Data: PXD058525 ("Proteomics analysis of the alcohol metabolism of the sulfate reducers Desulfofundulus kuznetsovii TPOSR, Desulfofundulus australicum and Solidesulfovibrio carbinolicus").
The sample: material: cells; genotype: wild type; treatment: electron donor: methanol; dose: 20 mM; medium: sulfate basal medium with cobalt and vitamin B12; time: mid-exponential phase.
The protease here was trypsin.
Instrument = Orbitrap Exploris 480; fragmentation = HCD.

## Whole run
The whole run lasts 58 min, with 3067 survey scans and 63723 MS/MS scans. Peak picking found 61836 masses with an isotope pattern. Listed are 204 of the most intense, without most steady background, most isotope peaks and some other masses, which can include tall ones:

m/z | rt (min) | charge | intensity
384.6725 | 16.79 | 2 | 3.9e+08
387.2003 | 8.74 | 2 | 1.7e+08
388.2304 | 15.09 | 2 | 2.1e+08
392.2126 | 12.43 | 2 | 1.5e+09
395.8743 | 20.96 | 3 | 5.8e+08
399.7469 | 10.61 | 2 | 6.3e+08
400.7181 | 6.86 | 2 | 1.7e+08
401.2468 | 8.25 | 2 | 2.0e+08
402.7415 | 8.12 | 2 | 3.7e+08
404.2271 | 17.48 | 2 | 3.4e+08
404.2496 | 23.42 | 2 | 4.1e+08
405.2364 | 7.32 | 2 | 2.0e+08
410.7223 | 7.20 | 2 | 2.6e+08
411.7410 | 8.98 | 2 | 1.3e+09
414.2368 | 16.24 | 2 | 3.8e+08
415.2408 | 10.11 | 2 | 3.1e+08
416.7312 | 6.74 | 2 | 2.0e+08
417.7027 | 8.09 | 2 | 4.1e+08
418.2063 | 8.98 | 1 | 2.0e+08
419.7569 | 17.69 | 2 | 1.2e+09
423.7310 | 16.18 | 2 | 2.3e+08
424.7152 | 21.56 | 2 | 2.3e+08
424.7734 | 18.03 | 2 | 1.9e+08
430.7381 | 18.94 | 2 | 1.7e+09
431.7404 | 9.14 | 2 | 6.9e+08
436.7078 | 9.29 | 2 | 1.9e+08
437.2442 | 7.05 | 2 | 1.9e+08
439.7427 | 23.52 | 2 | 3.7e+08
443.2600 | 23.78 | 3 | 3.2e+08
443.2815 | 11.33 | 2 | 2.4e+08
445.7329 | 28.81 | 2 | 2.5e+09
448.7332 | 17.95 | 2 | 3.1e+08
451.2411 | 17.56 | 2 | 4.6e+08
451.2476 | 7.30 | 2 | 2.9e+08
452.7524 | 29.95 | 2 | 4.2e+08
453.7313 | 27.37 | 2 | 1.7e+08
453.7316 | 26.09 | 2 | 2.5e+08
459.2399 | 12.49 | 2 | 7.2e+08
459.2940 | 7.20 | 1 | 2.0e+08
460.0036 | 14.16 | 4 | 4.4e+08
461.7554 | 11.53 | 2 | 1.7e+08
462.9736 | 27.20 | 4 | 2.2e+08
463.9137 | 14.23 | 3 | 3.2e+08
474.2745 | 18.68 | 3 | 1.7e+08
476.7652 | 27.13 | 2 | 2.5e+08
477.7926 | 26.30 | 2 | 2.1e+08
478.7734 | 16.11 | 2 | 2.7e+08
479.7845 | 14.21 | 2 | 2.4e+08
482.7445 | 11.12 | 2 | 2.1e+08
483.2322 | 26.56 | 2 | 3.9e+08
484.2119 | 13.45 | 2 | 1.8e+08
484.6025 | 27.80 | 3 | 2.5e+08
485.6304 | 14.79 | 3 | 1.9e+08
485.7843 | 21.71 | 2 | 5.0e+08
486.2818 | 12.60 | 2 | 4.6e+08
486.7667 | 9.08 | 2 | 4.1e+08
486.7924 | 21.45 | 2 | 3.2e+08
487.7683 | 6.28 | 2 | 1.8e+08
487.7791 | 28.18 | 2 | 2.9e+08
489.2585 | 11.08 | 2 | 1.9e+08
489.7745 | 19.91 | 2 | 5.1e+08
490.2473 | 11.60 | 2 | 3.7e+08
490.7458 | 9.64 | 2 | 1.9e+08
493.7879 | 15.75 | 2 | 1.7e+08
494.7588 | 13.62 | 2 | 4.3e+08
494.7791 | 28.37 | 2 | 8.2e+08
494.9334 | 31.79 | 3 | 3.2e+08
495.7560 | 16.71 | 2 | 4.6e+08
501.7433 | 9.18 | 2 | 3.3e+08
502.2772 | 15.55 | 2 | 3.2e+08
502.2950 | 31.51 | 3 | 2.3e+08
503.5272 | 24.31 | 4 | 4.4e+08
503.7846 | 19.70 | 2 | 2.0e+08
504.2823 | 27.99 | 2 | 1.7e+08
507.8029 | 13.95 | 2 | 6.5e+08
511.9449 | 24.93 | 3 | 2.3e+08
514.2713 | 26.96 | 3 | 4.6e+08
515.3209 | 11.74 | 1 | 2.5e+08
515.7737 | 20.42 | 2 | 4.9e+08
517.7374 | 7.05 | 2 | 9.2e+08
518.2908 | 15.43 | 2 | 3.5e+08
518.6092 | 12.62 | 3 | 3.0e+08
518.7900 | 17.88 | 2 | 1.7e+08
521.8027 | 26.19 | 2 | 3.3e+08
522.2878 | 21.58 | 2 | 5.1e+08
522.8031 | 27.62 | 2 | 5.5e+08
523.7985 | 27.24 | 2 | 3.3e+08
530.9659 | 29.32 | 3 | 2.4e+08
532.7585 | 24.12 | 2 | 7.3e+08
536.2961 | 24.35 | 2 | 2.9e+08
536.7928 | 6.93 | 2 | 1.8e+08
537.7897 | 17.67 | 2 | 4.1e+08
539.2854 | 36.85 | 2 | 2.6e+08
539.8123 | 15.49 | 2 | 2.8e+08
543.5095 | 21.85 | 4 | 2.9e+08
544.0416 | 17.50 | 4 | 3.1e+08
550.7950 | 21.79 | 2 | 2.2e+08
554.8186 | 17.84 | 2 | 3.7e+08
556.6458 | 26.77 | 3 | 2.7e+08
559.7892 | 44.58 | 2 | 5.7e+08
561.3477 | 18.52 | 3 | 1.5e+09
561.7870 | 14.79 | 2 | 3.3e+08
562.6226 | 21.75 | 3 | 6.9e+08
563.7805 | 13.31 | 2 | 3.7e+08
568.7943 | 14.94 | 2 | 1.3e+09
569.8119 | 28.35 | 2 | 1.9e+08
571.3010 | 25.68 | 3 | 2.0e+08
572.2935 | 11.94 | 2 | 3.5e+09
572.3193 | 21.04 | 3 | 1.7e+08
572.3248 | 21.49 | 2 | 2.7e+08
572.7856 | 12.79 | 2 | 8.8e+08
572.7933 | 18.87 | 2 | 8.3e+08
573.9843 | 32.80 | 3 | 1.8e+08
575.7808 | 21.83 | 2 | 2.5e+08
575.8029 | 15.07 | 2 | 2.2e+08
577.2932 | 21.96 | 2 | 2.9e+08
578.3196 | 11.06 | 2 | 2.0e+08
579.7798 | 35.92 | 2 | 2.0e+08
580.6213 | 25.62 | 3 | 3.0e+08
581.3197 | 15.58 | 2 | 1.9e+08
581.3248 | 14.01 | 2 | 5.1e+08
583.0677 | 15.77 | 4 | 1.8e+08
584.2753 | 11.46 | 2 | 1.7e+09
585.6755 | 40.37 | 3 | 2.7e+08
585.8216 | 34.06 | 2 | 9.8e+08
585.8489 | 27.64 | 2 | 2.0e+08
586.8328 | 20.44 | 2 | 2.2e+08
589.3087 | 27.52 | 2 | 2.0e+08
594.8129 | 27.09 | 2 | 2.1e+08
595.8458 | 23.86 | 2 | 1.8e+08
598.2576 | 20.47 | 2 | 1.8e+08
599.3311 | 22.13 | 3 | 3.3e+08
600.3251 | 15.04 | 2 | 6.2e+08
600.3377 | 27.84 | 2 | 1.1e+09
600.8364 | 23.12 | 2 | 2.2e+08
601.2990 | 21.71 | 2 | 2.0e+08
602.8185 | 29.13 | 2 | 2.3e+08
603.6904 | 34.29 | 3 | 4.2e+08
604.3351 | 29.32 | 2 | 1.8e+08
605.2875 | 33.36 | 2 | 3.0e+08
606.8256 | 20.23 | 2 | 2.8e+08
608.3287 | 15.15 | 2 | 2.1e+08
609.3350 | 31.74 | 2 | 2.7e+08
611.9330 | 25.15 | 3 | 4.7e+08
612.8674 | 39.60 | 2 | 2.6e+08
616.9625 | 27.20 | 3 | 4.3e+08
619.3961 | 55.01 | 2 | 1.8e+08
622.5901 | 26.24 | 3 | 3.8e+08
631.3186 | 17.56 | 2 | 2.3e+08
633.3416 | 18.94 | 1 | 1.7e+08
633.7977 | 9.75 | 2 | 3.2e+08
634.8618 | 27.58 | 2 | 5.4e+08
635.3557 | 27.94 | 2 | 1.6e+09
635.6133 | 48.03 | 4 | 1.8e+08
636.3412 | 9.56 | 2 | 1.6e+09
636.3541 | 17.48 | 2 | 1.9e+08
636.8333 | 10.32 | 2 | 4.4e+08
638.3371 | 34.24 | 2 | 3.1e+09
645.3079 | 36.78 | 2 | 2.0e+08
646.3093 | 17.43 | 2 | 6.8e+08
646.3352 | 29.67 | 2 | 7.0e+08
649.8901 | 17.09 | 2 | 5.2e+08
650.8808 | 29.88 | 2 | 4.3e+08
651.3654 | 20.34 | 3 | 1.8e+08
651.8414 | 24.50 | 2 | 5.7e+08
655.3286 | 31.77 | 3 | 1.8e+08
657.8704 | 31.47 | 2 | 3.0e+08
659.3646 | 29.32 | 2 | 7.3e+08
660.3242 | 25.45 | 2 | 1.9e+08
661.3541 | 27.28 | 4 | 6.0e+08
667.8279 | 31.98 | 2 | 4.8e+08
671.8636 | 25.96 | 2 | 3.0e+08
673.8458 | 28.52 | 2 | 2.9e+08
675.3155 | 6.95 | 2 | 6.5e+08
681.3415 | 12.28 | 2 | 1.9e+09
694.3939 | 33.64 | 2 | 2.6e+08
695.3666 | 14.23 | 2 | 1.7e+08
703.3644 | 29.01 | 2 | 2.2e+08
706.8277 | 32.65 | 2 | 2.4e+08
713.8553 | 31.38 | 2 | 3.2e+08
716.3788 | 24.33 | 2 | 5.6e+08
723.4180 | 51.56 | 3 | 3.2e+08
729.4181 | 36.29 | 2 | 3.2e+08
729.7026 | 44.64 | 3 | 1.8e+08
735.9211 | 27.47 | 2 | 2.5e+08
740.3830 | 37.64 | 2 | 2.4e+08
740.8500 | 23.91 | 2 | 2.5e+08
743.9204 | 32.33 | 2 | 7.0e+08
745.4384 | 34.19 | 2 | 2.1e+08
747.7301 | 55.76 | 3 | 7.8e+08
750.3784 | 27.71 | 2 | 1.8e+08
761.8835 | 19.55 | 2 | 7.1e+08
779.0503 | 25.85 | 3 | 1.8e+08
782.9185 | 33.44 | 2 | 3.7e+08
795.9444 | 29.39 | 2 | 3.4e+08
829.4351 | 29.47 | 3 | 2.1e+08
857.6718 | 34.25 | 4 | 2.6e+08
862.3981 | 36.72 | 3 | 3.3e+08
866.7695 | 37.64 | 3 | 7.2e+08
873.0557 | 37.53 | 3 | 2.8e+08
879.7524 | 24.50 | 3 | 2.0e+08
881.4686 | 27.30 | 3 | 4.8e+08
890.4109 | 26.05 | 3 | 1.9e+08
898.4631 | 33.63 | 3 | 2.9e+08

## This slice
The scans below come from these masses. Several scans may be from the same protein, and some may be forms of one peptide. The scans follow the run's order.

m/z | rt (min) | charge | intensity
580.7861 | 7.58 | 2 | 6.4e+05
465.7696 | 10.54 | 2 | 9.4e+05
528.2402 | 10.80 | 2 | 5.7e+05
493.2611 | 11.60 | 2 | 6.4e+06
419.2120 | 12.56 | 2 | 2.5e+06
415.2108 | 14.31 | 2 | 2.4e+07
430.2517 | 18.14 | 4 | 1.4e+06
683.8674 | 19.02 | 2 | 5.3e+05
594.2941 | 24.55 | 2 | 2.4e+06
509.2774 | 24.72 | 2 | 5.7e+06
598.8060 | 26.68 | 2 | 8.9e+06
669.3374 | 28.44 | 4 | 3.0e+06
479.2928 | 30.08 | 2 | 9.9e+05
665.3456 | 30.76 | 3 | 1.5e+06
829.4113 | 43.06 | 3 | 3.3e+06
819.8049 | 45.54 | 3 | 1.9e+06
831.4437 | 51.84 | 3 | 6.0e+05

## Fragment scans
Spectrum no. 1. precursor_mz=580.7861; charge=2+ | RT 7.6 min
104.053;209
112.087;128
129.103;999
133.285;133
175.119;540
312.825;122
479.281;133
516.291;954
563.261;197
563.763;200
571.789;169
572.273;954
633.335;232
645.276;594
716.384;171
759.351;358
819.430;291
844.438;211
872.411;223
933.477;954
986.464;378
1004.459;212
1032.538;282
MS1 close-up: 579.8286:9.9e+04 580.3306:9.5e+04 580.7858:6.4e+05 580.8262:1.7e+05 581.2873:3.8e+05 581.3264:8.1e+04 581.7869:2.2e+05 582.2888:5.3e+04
Ion assignments:
516.291 y4
572.273 p-NH3^2
645.276 b5
175.119 y1
986.464 b8
872.411 b7
104.053 immonium M
571.789 p-H2O^2
112.087 immonium R-NH3
Peptide matches:
1. MNRQDNINR, weak, 60%
Source protein: Glycerol-3-phosphate dehydrogenase (C3Y92_12695, A0A4P6HLH1, Solidesulfovibrio carbinolicus), if the peptide is right

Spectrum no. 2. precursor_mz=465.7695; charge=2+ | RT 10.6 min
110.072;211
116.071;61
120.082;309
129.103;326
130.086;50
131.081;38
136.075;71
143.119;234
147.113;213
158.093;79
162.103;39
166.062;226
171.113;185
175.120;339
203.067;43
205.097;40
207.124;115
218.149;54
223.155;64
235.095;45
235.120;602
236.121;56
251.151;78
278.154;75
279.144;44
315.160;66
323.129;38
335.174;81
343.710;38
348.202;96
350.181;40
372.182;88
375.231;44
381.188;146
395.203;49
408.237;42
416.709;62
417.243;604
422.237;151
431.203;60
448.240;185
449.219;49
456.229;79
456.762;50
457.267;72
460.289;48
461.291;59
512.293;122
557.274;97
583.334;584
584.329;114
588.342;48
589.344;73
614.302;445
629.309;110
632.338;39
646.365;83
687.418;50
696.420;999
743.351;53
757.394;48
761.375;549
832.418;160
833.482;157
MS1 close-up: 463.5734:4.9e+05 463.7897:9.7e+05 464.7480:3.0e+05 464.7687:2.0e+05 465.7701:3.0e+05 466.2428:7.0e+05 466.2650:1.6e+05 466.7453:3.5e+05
Ion assignments:
696.420 y6
417.243 y7^2
235.120 b2
583.334 y5
175.120 y1
110.072 immonium H
833.482 y7
512.293 y4
207.124 a2
348.202 b3
158.093 y1-NH3
251.151 HL internal
223.155 HL-CO internal
456.762 p-H2O^2
408.237 y7-H2O^2
Peptide matches:
1. PHLAHSIR, very strong, 99%
Source protein: Glycerol-3-phosphate dehydrogenase (C3Y92_12695, A0A4P6HLH1, Solidesulfovibrio carbinolicus)

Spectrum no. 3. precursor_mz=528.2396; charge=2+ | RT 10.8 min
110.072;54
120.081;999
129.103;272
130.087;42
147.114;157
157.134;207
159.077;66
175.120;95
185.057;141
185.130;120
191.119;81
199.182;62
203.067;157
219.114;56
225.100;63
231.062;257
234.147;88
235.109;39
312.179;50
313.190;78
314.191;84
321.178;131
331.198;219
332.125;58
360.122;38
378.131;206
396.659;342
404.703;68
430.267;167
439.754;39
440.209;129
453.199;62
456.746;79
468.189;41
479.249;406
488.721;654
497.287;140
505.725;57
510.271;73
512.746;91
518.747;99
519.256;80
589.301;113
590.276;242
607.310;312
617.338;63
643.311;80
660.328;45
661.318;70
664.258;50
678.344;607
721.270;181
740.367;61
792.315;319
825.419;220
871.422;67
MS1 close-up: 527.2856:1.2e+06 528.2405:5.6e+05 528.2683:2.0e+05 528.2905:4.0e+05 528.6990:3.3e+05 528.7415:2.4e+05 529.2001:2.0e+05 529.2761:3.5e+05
Ion assignments:
120.081 immonium F
678.344 y7
479.249 y5
607.310 y6
129.103 y1-H2O
231.062 b2
590.276 y6-NH3
825.419 y8
378.131 b3
203.067 a2
147.114 y1
321.178 y3
589.301 y6-H2O
234.147 y2
191.119 FA-CO internal
661.318 y7-NH3
404.703 y8-NH3^2
159.077 GT internal
219.114 FA internal
660.328 y7-H2O
130.087 y1-NH3
360.122 b3-H2O
Peptide matches:
1. DDFAQGTSSK, very strong, 99%
Source protein: Glycerol-3-phosphate dehydrogenase (C3Y92_12695, A0A4P6HLH1, Solidesulfovibrio carbinolicus)

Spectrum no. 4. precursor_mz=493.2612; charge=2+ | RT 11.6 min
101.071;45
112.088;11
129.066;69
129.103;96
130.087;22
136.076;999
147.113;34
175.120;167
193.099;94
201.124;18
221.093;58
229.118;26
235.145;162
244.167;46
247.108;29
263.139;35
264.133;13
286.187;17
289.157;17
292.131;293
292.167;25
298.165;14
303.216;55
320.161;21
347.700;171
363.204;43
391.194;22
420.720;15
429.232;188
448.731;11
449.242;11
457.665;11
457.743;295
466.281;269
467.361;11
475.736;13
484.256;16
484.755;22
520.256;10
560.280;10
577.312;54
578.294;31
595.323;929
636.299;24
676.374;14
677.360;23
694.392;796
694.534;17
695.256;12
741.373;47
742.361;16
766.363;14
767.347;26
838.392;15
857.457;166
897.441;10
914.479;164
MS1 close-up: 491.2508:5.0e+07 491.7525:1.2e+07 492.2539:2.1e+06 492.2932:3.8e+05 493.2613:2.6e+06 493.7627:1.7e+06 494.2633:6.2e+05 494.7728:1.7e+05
Ion assignments:
136.076 immonium Y
595.323 y4
694.392 y5
457.743 y7^2
292.131 b3
466.281 y3
429.232 y6^2
347.700 y5^2
175.120 y1
857.457 y6
914.479 y7
235.145 YV-CO internal
193.099 GY-CO internal
129.066 b2
221.093 GY internal
303.216 y2
577.312 y4-H2O
101.071 a2
263.139 YV internal
578.294 y4-NH3
229.118 VE internal
292.167 YK internal
677.360 y5-NH3
320.161 GYV internal
201.124 VE-CO internal
289.157 y4-H2O^2
286.187 y2-NH3
484.256 p-H2O^2
420.720 y6-NH3^2
298.165 y4^2
264.133 a3
112.088 immonium R-NH3
Peptide matches:
1. AGYVEYKR, very strong, 99%
Source protein: TIGR03067 domain-containing protein (C3Y92_03975, A0A4P6HH48, Solidesulfovibrio carbinolicus)

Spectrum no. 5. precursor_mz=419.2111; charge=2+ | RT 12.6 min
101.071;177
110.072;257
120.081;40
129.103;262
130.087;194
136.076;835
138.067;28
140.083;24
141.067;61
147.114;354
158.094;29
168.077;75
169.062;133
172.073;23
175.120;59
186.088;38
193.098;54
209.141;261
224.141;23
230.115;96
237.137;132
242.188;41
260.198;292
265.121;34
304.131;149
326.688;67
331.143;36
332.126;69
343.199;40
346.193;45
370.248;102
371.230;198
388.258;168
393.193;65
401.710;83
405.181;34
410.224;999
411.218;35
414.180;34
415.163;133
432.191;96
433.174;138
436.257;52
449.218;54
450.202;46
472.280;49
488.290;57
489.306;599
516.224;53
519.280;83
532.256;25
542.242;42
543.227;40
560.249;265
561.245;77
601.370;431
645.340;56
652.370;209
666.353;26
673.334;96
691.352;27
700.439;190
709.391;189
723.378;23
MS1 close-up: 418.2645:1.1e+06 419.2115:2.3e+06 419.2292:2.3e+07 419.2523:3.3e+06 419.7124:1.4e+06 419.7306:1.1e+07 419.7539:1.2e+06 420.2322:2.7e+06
Ion assignments:
147.114 y1
129.103 y1-H2O
130.087 y1-NH3
519.280 y5
120.081 immonium F
666.353 y6
723.378 y7
172.073 b2
Peptide matches:
1. NGFVTGDK, moderate, 65%
Source protein: TIGR03067 domain-containing protein (C3Y92_03975, A0A4P6HH48, Solidesulfovibrio carbinolicus), if the peptide is right
Likely interfering peptide: QGYTQLK (2+, m/z 419.23): b2 186.088, y2 260.198, y3 388.258, b4 450.202, y4 489.306, y5 652.370, y6 709.391

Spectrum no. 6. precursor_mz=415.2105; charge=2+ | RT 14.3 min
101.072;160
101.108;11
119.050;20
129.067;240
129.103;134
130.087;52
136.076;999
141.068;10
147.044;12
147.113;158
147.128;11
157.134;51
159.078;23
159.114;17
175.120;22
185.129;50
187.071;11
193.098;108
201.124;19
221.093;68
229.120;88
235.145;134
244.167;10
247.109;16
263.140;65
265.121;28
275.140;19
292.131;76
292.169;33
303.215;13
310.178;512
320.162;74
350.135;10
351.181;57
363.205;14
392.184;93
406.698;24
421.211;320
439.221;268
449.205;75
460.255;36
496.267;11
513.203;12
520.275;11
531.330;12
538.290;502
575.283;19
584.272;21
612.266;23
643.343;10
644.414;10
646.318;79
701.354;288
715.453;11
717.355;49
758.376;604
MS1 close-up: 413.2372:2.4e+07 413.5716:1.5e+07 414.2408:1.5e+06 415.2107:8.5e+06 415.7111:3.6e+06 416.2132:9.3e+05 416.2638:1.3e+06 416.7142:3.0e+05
Against scan 4, this peptide measures about 156.10 Da lighter. Recurring here: scan 4's b2 and b3. Shifted by that mass: scan 4's y2 to 147.113 (y1 here), y3 to 310.178 (y2 here), y4 to 439.221 (y3 here), y5 to 538.290 (y4 here), y6 to 701.354 (y5 here).
Ion assignments:
136.076 immonium Y
758.376 y6
310.178 y2
538.290 y4
421.211 y3-H2O
701.354 y5
439.221 y3
129.067 b2
101.072 a2
147.113 y1
129.103 y1-H2O
235.145 YV-CO internal
193.098 GY-CO internal
392.184 YVE internal
229.120 VE internal
292.131 b3
449.205 GYVE internal
320.162 GYV internal
221.093 GY internal
263.140 YV internal
351.181 y5^2
130.087 y1-NH3
292.169 y2-H2O
406.698 p-NH3^2
201.124 VE-CO internal
101.108 immonium K
520.275 y4-H2O
Peptide matches:
1. AGYVEYK, very strong, 99%
Source protein: TIGR03067 domain-containing protein (C3Y92_03975, A0A4P6HH48, Solidesulfovibrio carbinolicus)

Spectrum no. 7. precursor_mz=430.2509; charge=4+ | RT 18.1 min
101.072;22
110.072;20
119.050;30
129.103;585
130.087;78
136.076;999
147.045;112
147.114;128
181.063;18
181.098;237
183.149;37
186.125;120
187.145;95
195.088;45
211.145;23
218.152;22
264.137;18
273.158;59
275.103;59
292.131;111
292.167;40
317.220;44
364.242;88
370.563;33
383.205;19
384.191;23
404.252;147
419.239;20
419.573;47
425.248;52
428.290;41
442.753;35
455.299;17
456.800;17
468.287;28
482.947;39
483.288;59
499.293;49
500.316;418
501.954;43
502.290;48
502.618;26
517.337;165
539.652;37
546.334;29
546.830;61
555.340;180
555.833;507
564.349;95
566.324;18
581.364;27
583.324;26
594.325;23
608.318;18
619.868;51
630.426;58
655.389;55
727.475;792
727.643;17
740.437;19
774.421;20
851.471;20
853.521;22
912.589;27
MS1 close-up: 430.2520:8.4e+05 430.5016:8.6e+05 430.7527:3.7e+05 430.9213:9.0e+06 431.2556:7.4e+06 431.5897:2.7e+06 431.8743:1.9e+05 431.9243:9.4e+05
Ion assignments:
129.103 y1-H2O
555.833 y11^2
147.114 y1
187.145 a2
130.087 y1-NH3
546.830 y11-H2O^2
655.389 y14^2
619.868 y13^2
499.293 y10^2
502.290 y16^3+i
501.954 y16^3
482.947 y15^3
539.652 y17^3
442.753 y9^2
218.152 y2
110.072 immonium H
383.205 ERP internal
608.318 b7
Peptide matches:
1. TLGHAGALLERPGGVAAK, very strong, 99%
Source protein: Succinyl-CoA synthetase subunit beta (C3Y92_08670, A0A4P6HJB6, Solidesulfovibrio carbinolicus)
Likely interfering peptide: YQSGKPIISGLK (3+, m/z 430.92): b2 292.131, y3 317.220, y4 404.252, y5 517.337, y6 630.426, y7 727.475, b7 774.421, y9 912.589

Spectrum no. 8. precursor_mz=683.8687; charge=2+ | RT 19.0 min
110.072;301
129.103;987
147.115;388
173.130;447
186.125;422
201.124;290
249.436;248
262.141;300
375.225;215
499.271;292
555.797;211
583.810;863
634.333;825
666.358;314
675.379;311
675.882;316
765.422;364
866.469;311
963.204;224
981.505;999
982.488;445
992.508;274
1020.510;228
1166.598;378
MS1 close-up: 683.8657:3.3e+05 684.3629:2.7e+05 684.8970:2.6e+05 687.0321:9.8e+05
Ion assignments:
981.505 y9
129.103 y1-H2O
583.810 y11^2
634.333 y12^2
173.130 a2
186.125 GK internal
147.115 y1
1166.598 y11
765.422 y7
866.469 y8
262.141 y2
201.124 b2
992.508 b10
375.225 y3
Peptide matches:
1. VTGKDTFSGVIDK, very strong, 99%
Source protein: TIGR03067 domain-containing protein (C3Y92_03975, A0A4P6HH48, Solidesulfovibrio carbinolicus)

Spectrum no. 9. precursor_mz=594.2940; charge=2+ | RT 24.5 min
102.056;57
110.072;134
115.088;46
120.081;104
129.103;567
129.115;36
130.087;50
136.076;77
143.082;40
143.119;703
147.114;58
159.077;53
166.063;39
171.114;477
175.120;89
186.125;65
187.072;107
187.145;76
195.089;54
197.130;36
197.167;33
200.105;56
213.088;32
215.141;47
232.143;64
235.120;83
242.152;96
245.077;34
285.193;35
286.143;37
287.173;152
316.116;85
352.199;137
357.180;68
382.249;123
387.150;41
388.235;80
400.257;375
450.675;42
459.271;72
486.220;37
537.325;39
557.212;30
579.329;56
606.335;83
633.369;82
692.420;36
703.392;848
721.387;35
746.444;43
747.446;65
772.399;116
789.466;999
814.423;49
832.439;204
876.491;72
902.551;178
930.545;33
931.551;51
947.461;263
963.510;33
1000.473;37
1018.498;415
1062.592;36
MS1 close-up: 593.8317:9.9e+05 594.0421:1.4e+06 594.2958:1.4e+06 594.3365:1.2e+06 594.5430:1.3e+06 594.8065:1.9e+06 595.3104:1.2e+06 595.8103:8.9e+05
Ion assignments: nothing assigned
Peptide matches: no peptide assigned
Seems to contain ions of: TGKLPIGTFVR (2+, m/z 594.86): b2 159.077, y1 175.120, b3 287.173, b4 400.257, y5 579.329, y7 789.466, y8 902.551

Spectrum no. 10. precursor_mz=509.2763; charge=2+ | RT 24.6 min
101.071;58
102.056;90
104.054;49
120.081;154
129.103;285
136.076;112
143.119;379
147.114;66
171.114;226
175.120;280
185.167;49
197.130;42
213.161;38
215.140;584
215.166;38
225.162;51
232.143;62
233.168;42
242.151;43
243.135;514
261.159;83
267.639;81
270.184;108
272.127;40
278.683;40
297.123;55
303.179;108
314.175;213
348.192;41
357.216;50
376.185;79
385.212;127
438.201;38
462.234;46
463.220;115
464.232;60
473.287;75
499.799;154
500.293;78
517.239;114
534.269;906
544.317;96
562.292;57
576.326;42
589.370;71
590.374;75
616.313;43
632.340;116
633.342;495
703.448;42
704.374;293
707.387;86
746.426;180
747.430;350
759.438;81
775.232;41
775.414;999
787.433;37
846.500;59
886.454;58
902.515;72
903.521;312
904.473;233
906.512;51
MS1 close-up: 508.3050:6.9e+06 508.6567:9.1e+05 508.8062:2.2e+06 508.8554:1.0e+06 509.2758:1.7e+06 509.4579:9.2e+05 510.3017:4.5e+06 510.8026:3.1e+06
Ion assignments:
775.414 y7
534.269 y4
215.140 a2
243.135 b2
633.342 y5
704.374 y6
175.120 y1
314.175 b3
120.081 immonium F
385.212 b4
517.239 y4-NH3
102.056 immonium E
267.639 y4^2
886.454 y8-H2O
357.216 a4
242.151 AAV internal
616.313 y5-NH3
197.130 VP internal
272.127 EAA internal
Peptide matches:
1. LEAAVPFDR, strong, 90%
Source protein: Succinyl-CoA synthetase subunit beta (C3Y92_08670, A0A4P6HJB6, Solidesulfovibrio carbinolicus)
Likely interfering peptide: IGVLGLNGSGK (2+, m/z 507.80): y1 147.114, b2 171.114, b3 270.184, y4 348.192, y5 462.234, y7 632.340

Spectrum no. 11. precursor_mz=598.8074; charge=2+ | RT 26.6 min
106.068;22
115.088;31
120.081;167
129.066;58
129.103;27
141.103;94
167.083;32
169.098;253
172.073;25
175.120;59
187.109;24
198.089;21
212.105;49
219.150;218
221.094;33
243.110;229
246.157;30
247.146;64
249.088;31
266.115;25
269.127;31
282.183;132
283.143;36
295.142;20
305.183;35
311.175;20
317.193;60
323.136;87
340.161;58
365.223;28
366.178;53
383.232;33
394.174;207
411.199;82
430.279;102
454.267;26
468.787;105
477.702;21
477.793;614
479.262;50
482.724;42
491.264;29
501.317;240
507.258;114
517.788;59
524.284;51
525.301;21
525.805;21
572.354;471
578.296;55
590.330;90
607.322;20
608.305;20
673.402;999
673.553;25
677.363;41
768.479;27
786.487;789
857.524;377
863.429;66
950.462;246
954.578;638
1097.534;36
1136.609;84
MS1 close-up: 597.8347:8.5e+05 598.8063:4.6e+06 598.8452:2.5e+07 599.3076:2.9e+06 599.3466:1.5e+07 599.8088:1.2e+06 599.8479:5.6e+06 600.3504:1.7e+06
Ion assignments:
950.462 y9
219.150 a2
120.081 immonium F
863.429 y8
247.146 b2
578.296 y5
677.363 y6
1097.534 y10
305.183 y3
491.264 y4
129.103 y1-H2O
187.109 y2-NH3
Peptide matches:
1. VFSGEVSWTGK, strong, 90%
Source protein: TIGR03067 domain-containing protein (C3Y92_03975, A0A4P6HH48, Solidesulfovibrio carbinolicus)
Likely interfering peptide: AGNPALTAALAAR (2+, m/z 598.84): b2 129.066, y1 175.120, b3 243.110, y2 246.157, y3 317.193, b4 340.161, b5 411.199, y4 430.279, y5 501.317, b6 524.284, y6 572.354, y7 673.402, y8 786.487, y9 857.524, y10 954.578

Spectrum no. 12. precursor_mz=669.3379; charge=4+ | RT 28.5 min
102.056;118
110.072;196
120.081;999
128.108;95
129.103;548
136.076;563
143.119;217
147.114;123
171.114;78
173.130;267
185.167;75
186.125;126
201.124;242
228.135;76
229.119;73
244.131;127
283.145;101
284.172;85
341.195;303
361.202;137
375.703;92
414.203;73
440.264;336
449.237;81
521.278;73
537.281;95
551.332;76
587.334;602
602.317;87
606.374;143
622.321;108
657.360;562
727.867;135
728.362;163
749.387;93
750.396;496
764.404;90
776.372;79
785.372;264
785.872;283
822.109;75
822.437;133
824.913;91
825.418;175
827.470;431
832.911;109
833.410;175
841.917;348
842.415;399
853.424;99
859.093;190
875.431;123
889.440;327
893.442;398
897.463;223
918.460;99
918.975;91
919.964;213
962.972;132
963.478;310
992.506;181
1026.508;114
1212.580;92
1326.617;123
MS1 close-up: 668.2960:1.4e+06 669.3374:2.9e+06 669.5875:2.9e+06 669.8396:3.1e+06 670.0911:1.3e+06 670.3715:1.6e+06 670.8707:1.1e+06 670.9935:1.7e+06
Compared with scan 8, the neutral mass is about 1307.60 Da heavier. The peaks in common include that scan's b2, b10 and y1.
Ion assignments:
120.081 immonium F
587.334 y5
136.076 immonium Y
129.103 y1-H2O
750.396 y6
842.415 y14^2+i
893.442 b9
841.917 y14^2
440.264 y4
889.440 b17^2
963.478 y17^2
341.195 y3
785.872 y13^2+i
173.130 a2
785.372 y13^2
201.124 b2
897.463 y7
919.964 y16^2
110.072 immonium H
859.093 y23^3
992.506 b10
833.410 y14-NH3^2
825.418 b16^2+i
728.362 y12^2+i
727.867 y12^2
962.972 b18^2
244.131 KD internal
186.125 GK internal
147.114 y1
1326.617 y11
875.431 b9-H2O
102.056 immonium E
1026.508 y8
832.911 y14-H2O^2
749.387 b7
375.703 y6^2
1212.580 y10
824.913 b16^2
602.317 b6
284.172 y2
449.237 y7^2
776.372 y13-H2O^2
229.119 ID internal
Peptide matches:
1. VTGKDTFSGVIDKNGEEFYFVGHK, very strong, 99%
Source protein: TIGR03067 domain-containing protein (C3Y92_03975, A0A4P6HH48, Solidesulfovibrio carbinolicus)

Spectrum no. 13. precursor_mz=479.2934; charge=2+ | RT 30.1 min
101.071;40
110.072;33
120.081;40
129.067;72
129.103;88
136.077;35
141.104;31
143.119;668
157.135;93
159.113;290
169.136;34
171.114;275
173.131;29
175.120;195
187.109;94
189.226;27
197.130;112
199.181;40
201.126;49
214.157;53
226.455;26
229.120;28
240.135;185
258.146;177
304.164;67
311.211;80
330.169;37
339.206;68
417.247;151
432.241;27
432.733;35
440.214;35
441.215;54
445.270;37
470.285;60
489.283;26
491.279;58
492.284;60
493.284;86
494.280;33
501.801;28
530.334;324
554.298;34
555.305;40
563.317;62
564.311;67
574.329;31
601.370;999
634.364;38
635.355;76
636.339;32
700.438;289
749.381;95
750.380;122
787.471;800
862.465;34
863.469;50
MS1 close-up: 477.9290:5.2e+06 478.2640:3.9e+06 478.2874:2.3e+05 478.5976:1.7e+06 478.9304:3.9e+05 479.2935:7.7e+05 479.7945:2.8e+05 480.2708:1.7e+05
Ion assignments:
601.370 y5
787.471 y7
143.119 a2
530.334 y4
159.113 SV-CO internal
700.438 y6
171.114 b2
175.120 y1
240.135 b3-H2O
258.146 b3
417.247 y3
187.109 SV internal
339.206 b4-H2O
304.164 y2
470.285 p-H2O^2
201.126 LS internal
173.131 LS-CO internal
Peptide matches:
1. GLSVALLER, very strong, 99%
Source protein: Glycerol-3-phosphate dehydrogenase (C3Y92_12695, A0A4P6HLH1, Solidesulfovibrio carbinolicus)

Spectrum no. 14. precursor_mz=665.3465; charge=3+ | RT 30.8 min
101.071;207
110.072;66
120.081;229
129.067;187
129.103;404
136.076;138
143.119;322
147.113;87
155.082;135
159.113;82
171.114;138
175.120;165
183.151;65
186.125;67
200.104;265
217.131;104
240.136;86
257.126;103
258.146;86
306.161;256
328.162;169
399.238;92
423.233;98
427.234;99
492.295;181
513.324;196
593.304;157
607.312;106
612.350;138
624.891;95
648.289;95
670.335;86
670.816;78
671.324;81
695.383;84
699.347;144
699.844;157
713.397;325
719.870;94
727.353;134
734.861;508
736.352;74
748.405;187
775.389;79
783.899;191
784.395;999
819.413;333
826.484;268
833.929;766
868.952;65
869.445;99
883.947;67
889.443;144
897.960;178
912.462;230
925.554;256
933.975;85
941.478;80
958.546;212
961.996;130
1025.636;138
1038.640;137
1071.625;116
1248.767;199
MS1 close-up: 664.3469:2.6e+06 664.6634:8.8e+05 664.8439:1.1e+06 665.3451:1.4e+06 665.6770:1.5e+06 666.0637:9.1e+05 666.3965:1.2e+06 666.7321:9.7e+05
Ion assignments:
129.103 y1-H2O
819.413 y15^2
143.119 a2
912.462 y17^2
120.081 immonium F
101.071 immonium Q
783.899 y14^2
171.114 b2
727.353 y13^2
607.312 y6
147.113 y1
240.136 b3-H2O
258.146 b3
671.324 y12^2+i
775.389 y14-NH3^2
670.816 y12^2
868.952 y16^2
Peptide matches:
1. GLSVALLERDDFAQGTSSK, strong, 90%
Source protein: Glycerol-3-phosphate dehydrogenase (C3Y92_12695, A0A4P6HLH1, Solidesulfovibrio carbinolicus)
Likely interfering peptide: GKTYANIPIIVITGHTGLK (3+, m/z 666.06): b2 186.125, y6 612.350, y7 713.397, b7 748.405, y8 826.484, y9 925.554, b9 958.546, y10 1038.640, b10 1071.625, y12 1248.767

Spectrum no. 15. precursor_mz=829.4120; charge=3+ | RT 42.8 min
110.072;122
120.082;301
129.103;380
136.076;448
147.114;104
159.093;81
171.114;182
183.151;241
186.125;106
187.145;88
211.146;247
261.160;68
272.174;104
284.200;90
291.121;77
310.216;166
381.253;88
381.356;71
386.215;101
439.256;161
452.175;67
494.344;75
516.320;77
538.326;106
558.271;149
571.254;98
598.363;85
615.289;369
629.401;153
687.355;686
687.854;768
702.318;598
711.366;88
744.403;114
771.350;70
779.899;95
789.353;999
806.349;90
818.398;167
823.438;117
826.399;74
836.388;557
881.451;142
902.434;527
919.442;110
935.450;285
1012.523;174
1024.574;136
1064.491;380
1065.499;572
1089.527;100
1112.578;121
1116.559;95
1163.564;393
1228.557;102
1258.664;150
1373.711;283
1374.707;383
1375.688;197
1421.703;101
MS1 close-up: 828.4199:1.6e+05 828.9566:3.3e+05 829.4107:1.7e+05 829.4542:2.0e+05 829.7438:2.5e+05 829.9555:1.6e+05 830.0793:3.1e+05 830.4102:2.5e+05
Ion assignments:
789.353 y8
702.318 y7
1065.499 y10
902.434 y9
136.076 immonium Y
615.289 y6
120.082 immonium F
171.114 b2
1012.523 b10
1258.664 b12
558.271 y5
272.174 y2
1228.557 y11
1421.703 b13
386.215 y3
711.366 b13^2
598.363 b6
771.350 y8-H2O
Peptide matches:
1. LGKLEGPDAMVFYYLSSGGDNPR, very strong, 99%
Source protein: TIGR03067 domain-containing protein (C3Y92_03975, A0A4P6HH48, Solidesulfovibrio carbinolicus)

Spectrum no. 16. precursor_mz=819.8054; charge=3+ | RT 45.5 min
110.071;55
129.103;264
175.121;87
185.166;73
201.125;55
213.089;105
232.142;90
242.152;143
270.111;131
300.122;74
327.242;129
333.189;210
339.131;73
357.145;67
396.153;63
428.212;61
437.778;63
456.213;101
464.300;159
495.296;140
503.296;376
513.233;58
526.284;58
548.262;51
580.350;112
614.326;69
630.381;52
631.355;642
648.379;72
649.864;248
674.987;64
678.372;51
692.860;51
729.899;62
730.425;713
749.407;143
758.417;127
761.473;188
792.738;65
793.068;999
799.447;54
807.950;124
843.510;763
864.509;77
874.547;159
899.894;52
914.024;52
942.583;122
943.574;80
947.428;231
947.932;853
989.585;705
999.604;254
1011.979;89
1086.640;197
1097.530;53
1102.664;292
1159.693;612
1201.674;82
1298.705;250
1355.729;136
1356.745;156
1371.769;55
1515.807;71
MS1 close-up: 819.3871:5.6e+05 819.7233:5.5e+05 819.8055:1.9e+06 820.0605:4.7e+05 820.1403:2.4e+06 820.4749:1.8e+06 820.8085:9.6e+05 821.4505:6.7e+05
Ion assignments:
843.510 y8
730.425 y7
989.585 b9
631.355 y6
1159.693 b11
503.296 y5
1102.664 b10
999.604 y10
1298.705 y13
649.864 y13^2
333.189 y3
1086.640 y11
761.473 b7
464.300 b4
874.547 b8
749.407 b15-H2O^2
495.296 b9^2
1355.729 y14
270.111 GPD internal
758.417 b15^2
807.950 b16^2
942.583 y9
580.350 b11^2
213.089 PD internal
456.213 PDSGV internal
232.142 y2
175.121 y1
1201.674 y12
864.509 b17^2
300.122 PDS internal
648.379 b6
1515.807 b15
614.326 y6-NH3
357.145 GPDS internal
437.778 b8^2
729.899 b14^2
1371.769 b13
201.125 SL internal
799.447 b16-NH3^2
914.024 b18^2
630.381 b6-H2O
678.372 y14^2
Peptide matches:
1. RPPLPSLLDLGPDSGVLVQGLTGR, very strong, 99%
Source protein: Succinyl-CoA synthetase subunit beta (C3Y92_08670, A0A4P6HJB6, Solidesulfovibrio carbinolicus)

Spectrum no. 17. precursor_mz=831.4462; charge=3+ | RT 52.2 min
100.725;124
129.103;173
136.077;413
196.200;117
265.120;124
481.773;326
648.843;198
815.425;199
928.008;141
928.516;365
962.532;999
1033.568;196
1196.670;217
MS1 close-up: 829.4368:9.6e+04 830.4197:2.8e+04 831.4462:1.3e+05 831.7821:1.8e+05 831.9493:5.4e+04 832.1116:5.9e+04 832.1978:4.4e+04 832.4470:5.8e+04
Ion assignments:
962.532 y8
136.077 immonium Y
928.516 b8
481.773 y8^2
815.425 b7
648.843 b12^2
1033.568 y9
Peptide matches:
1. AAFFHLQLPAEAYAPFETLLSR, weak, 60%
Source protein: Succinyl-CoA synthetase subunit beta (C3Y92_08670, A0A4P6HJB6, Solidesulfovibrio carbinolicus), if the peptide is right

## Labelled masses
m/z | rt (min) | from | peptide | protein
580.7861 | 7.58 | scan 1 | MNRQDNINR (uncertain) | Glycerol-3-phosphate dehydrogenase (A0A4P6HLH1), if the peptide is right
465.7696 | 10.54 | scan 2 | PHLAHSIR | Glycerol-3-phosphate dehydrogenase (A0A4P6HLH1)
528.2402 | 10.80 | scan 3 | DDFAQGTSSK | Glycerol-3-phosphate dehydrogenase (A0A4P6HLH1)
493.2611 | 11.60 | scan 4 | AGYVEYKR | TIGR03067 domain-containing protein (A0A4P6HH48)
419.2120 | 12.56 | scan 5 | NGFVTGDK (uncertain) | TIGR03067 domain-containing protein (A0A4P6HH48), if the peptide is right
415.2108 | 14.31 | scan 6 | AGYVEYK | TIGR03067 domain-containing protein (A0A4P6HH48)
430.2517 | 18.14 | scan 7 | TLGHAGALLERPGGVAAK | Succinyl-CoA synthetase subunit beta (A0A4P6HJB6)
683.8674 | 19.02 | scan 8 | VTGKDTFSGVIDK | TIGR03067 domain-containing protein (A0A4P6HH48)
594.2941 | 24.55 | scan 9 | not assigned | -
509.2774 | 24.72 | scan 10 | LEAAVPFDR | Succinyl-CoA synthetase subunit beta (A0A4P6HJB6)
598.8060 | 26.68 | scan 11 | VFSGEVSWTGK | TIGR03067 domain-containing protein (A0A4P6HH48)
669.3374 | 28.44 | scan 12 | VTGKDTFSGVIDKNGEEFYFVGHK | TIGR03067 domain-containing protein (A0A4P6HH48)
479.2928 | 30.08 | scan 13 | GLSVALLER | Glycerol-3-phosphate dehydrogenase (A0A4P6HLH1)
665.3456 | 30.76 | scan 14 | GLSVALLERDDFAQGTSSK | Glycerol-3-phosphate dehydrogenase (A0A4P6HLH1)
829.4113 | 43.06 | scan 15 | LGKLEGPDAMVFYYLSSGGDNPR | TIGR03067 domain-containing protein (A0A4P6HH48)
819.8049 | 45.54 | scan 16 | RPPLPSLLDLGPDSGVLVQGLTGR | Succinyl-CoA synthetase subunit beta (A0A4P6HJB6)
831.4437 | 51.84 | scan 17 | AAFFHLQLPAEAYAPFETLLSR (uncertain) | Succinyl-CoA synthetase subunit beta (A0A4P6HJB6), if the peptide is right

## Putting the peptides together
- Scans 2, 3, 13 and 14: 4 peptides of Glycerol-3-phosphate dehydrogenase (C3Y92_12695, A0A4P6HLH1, Solidesulfovibrio carbinolicus). These scans cover residues 38-56 and 98-105 of its 552 residues. Scan 1 may belong here too.
- Scans 4, 6, 8, 11, 12 and 15: 6 peptides of TIGR03067 domain-containing protein (C3Y92_03975, A0A4P6HH48, Solidesulfovibrio carbinolicus). These scans cover residues 69-103 and 108-138 of its 141 residues. Scan 5 may belong here too.
- Scans 7, 10 and 16: 3 peptides of Succinyl-CoA synthetase subunit beta (C3Y92_08670, A0A4P6HJB6, Solidesulfovibrio carbinolicus). These scans cover residues 89-97, 409-432 and 659-676 of its 705 residues. Scan 17 may belong here too.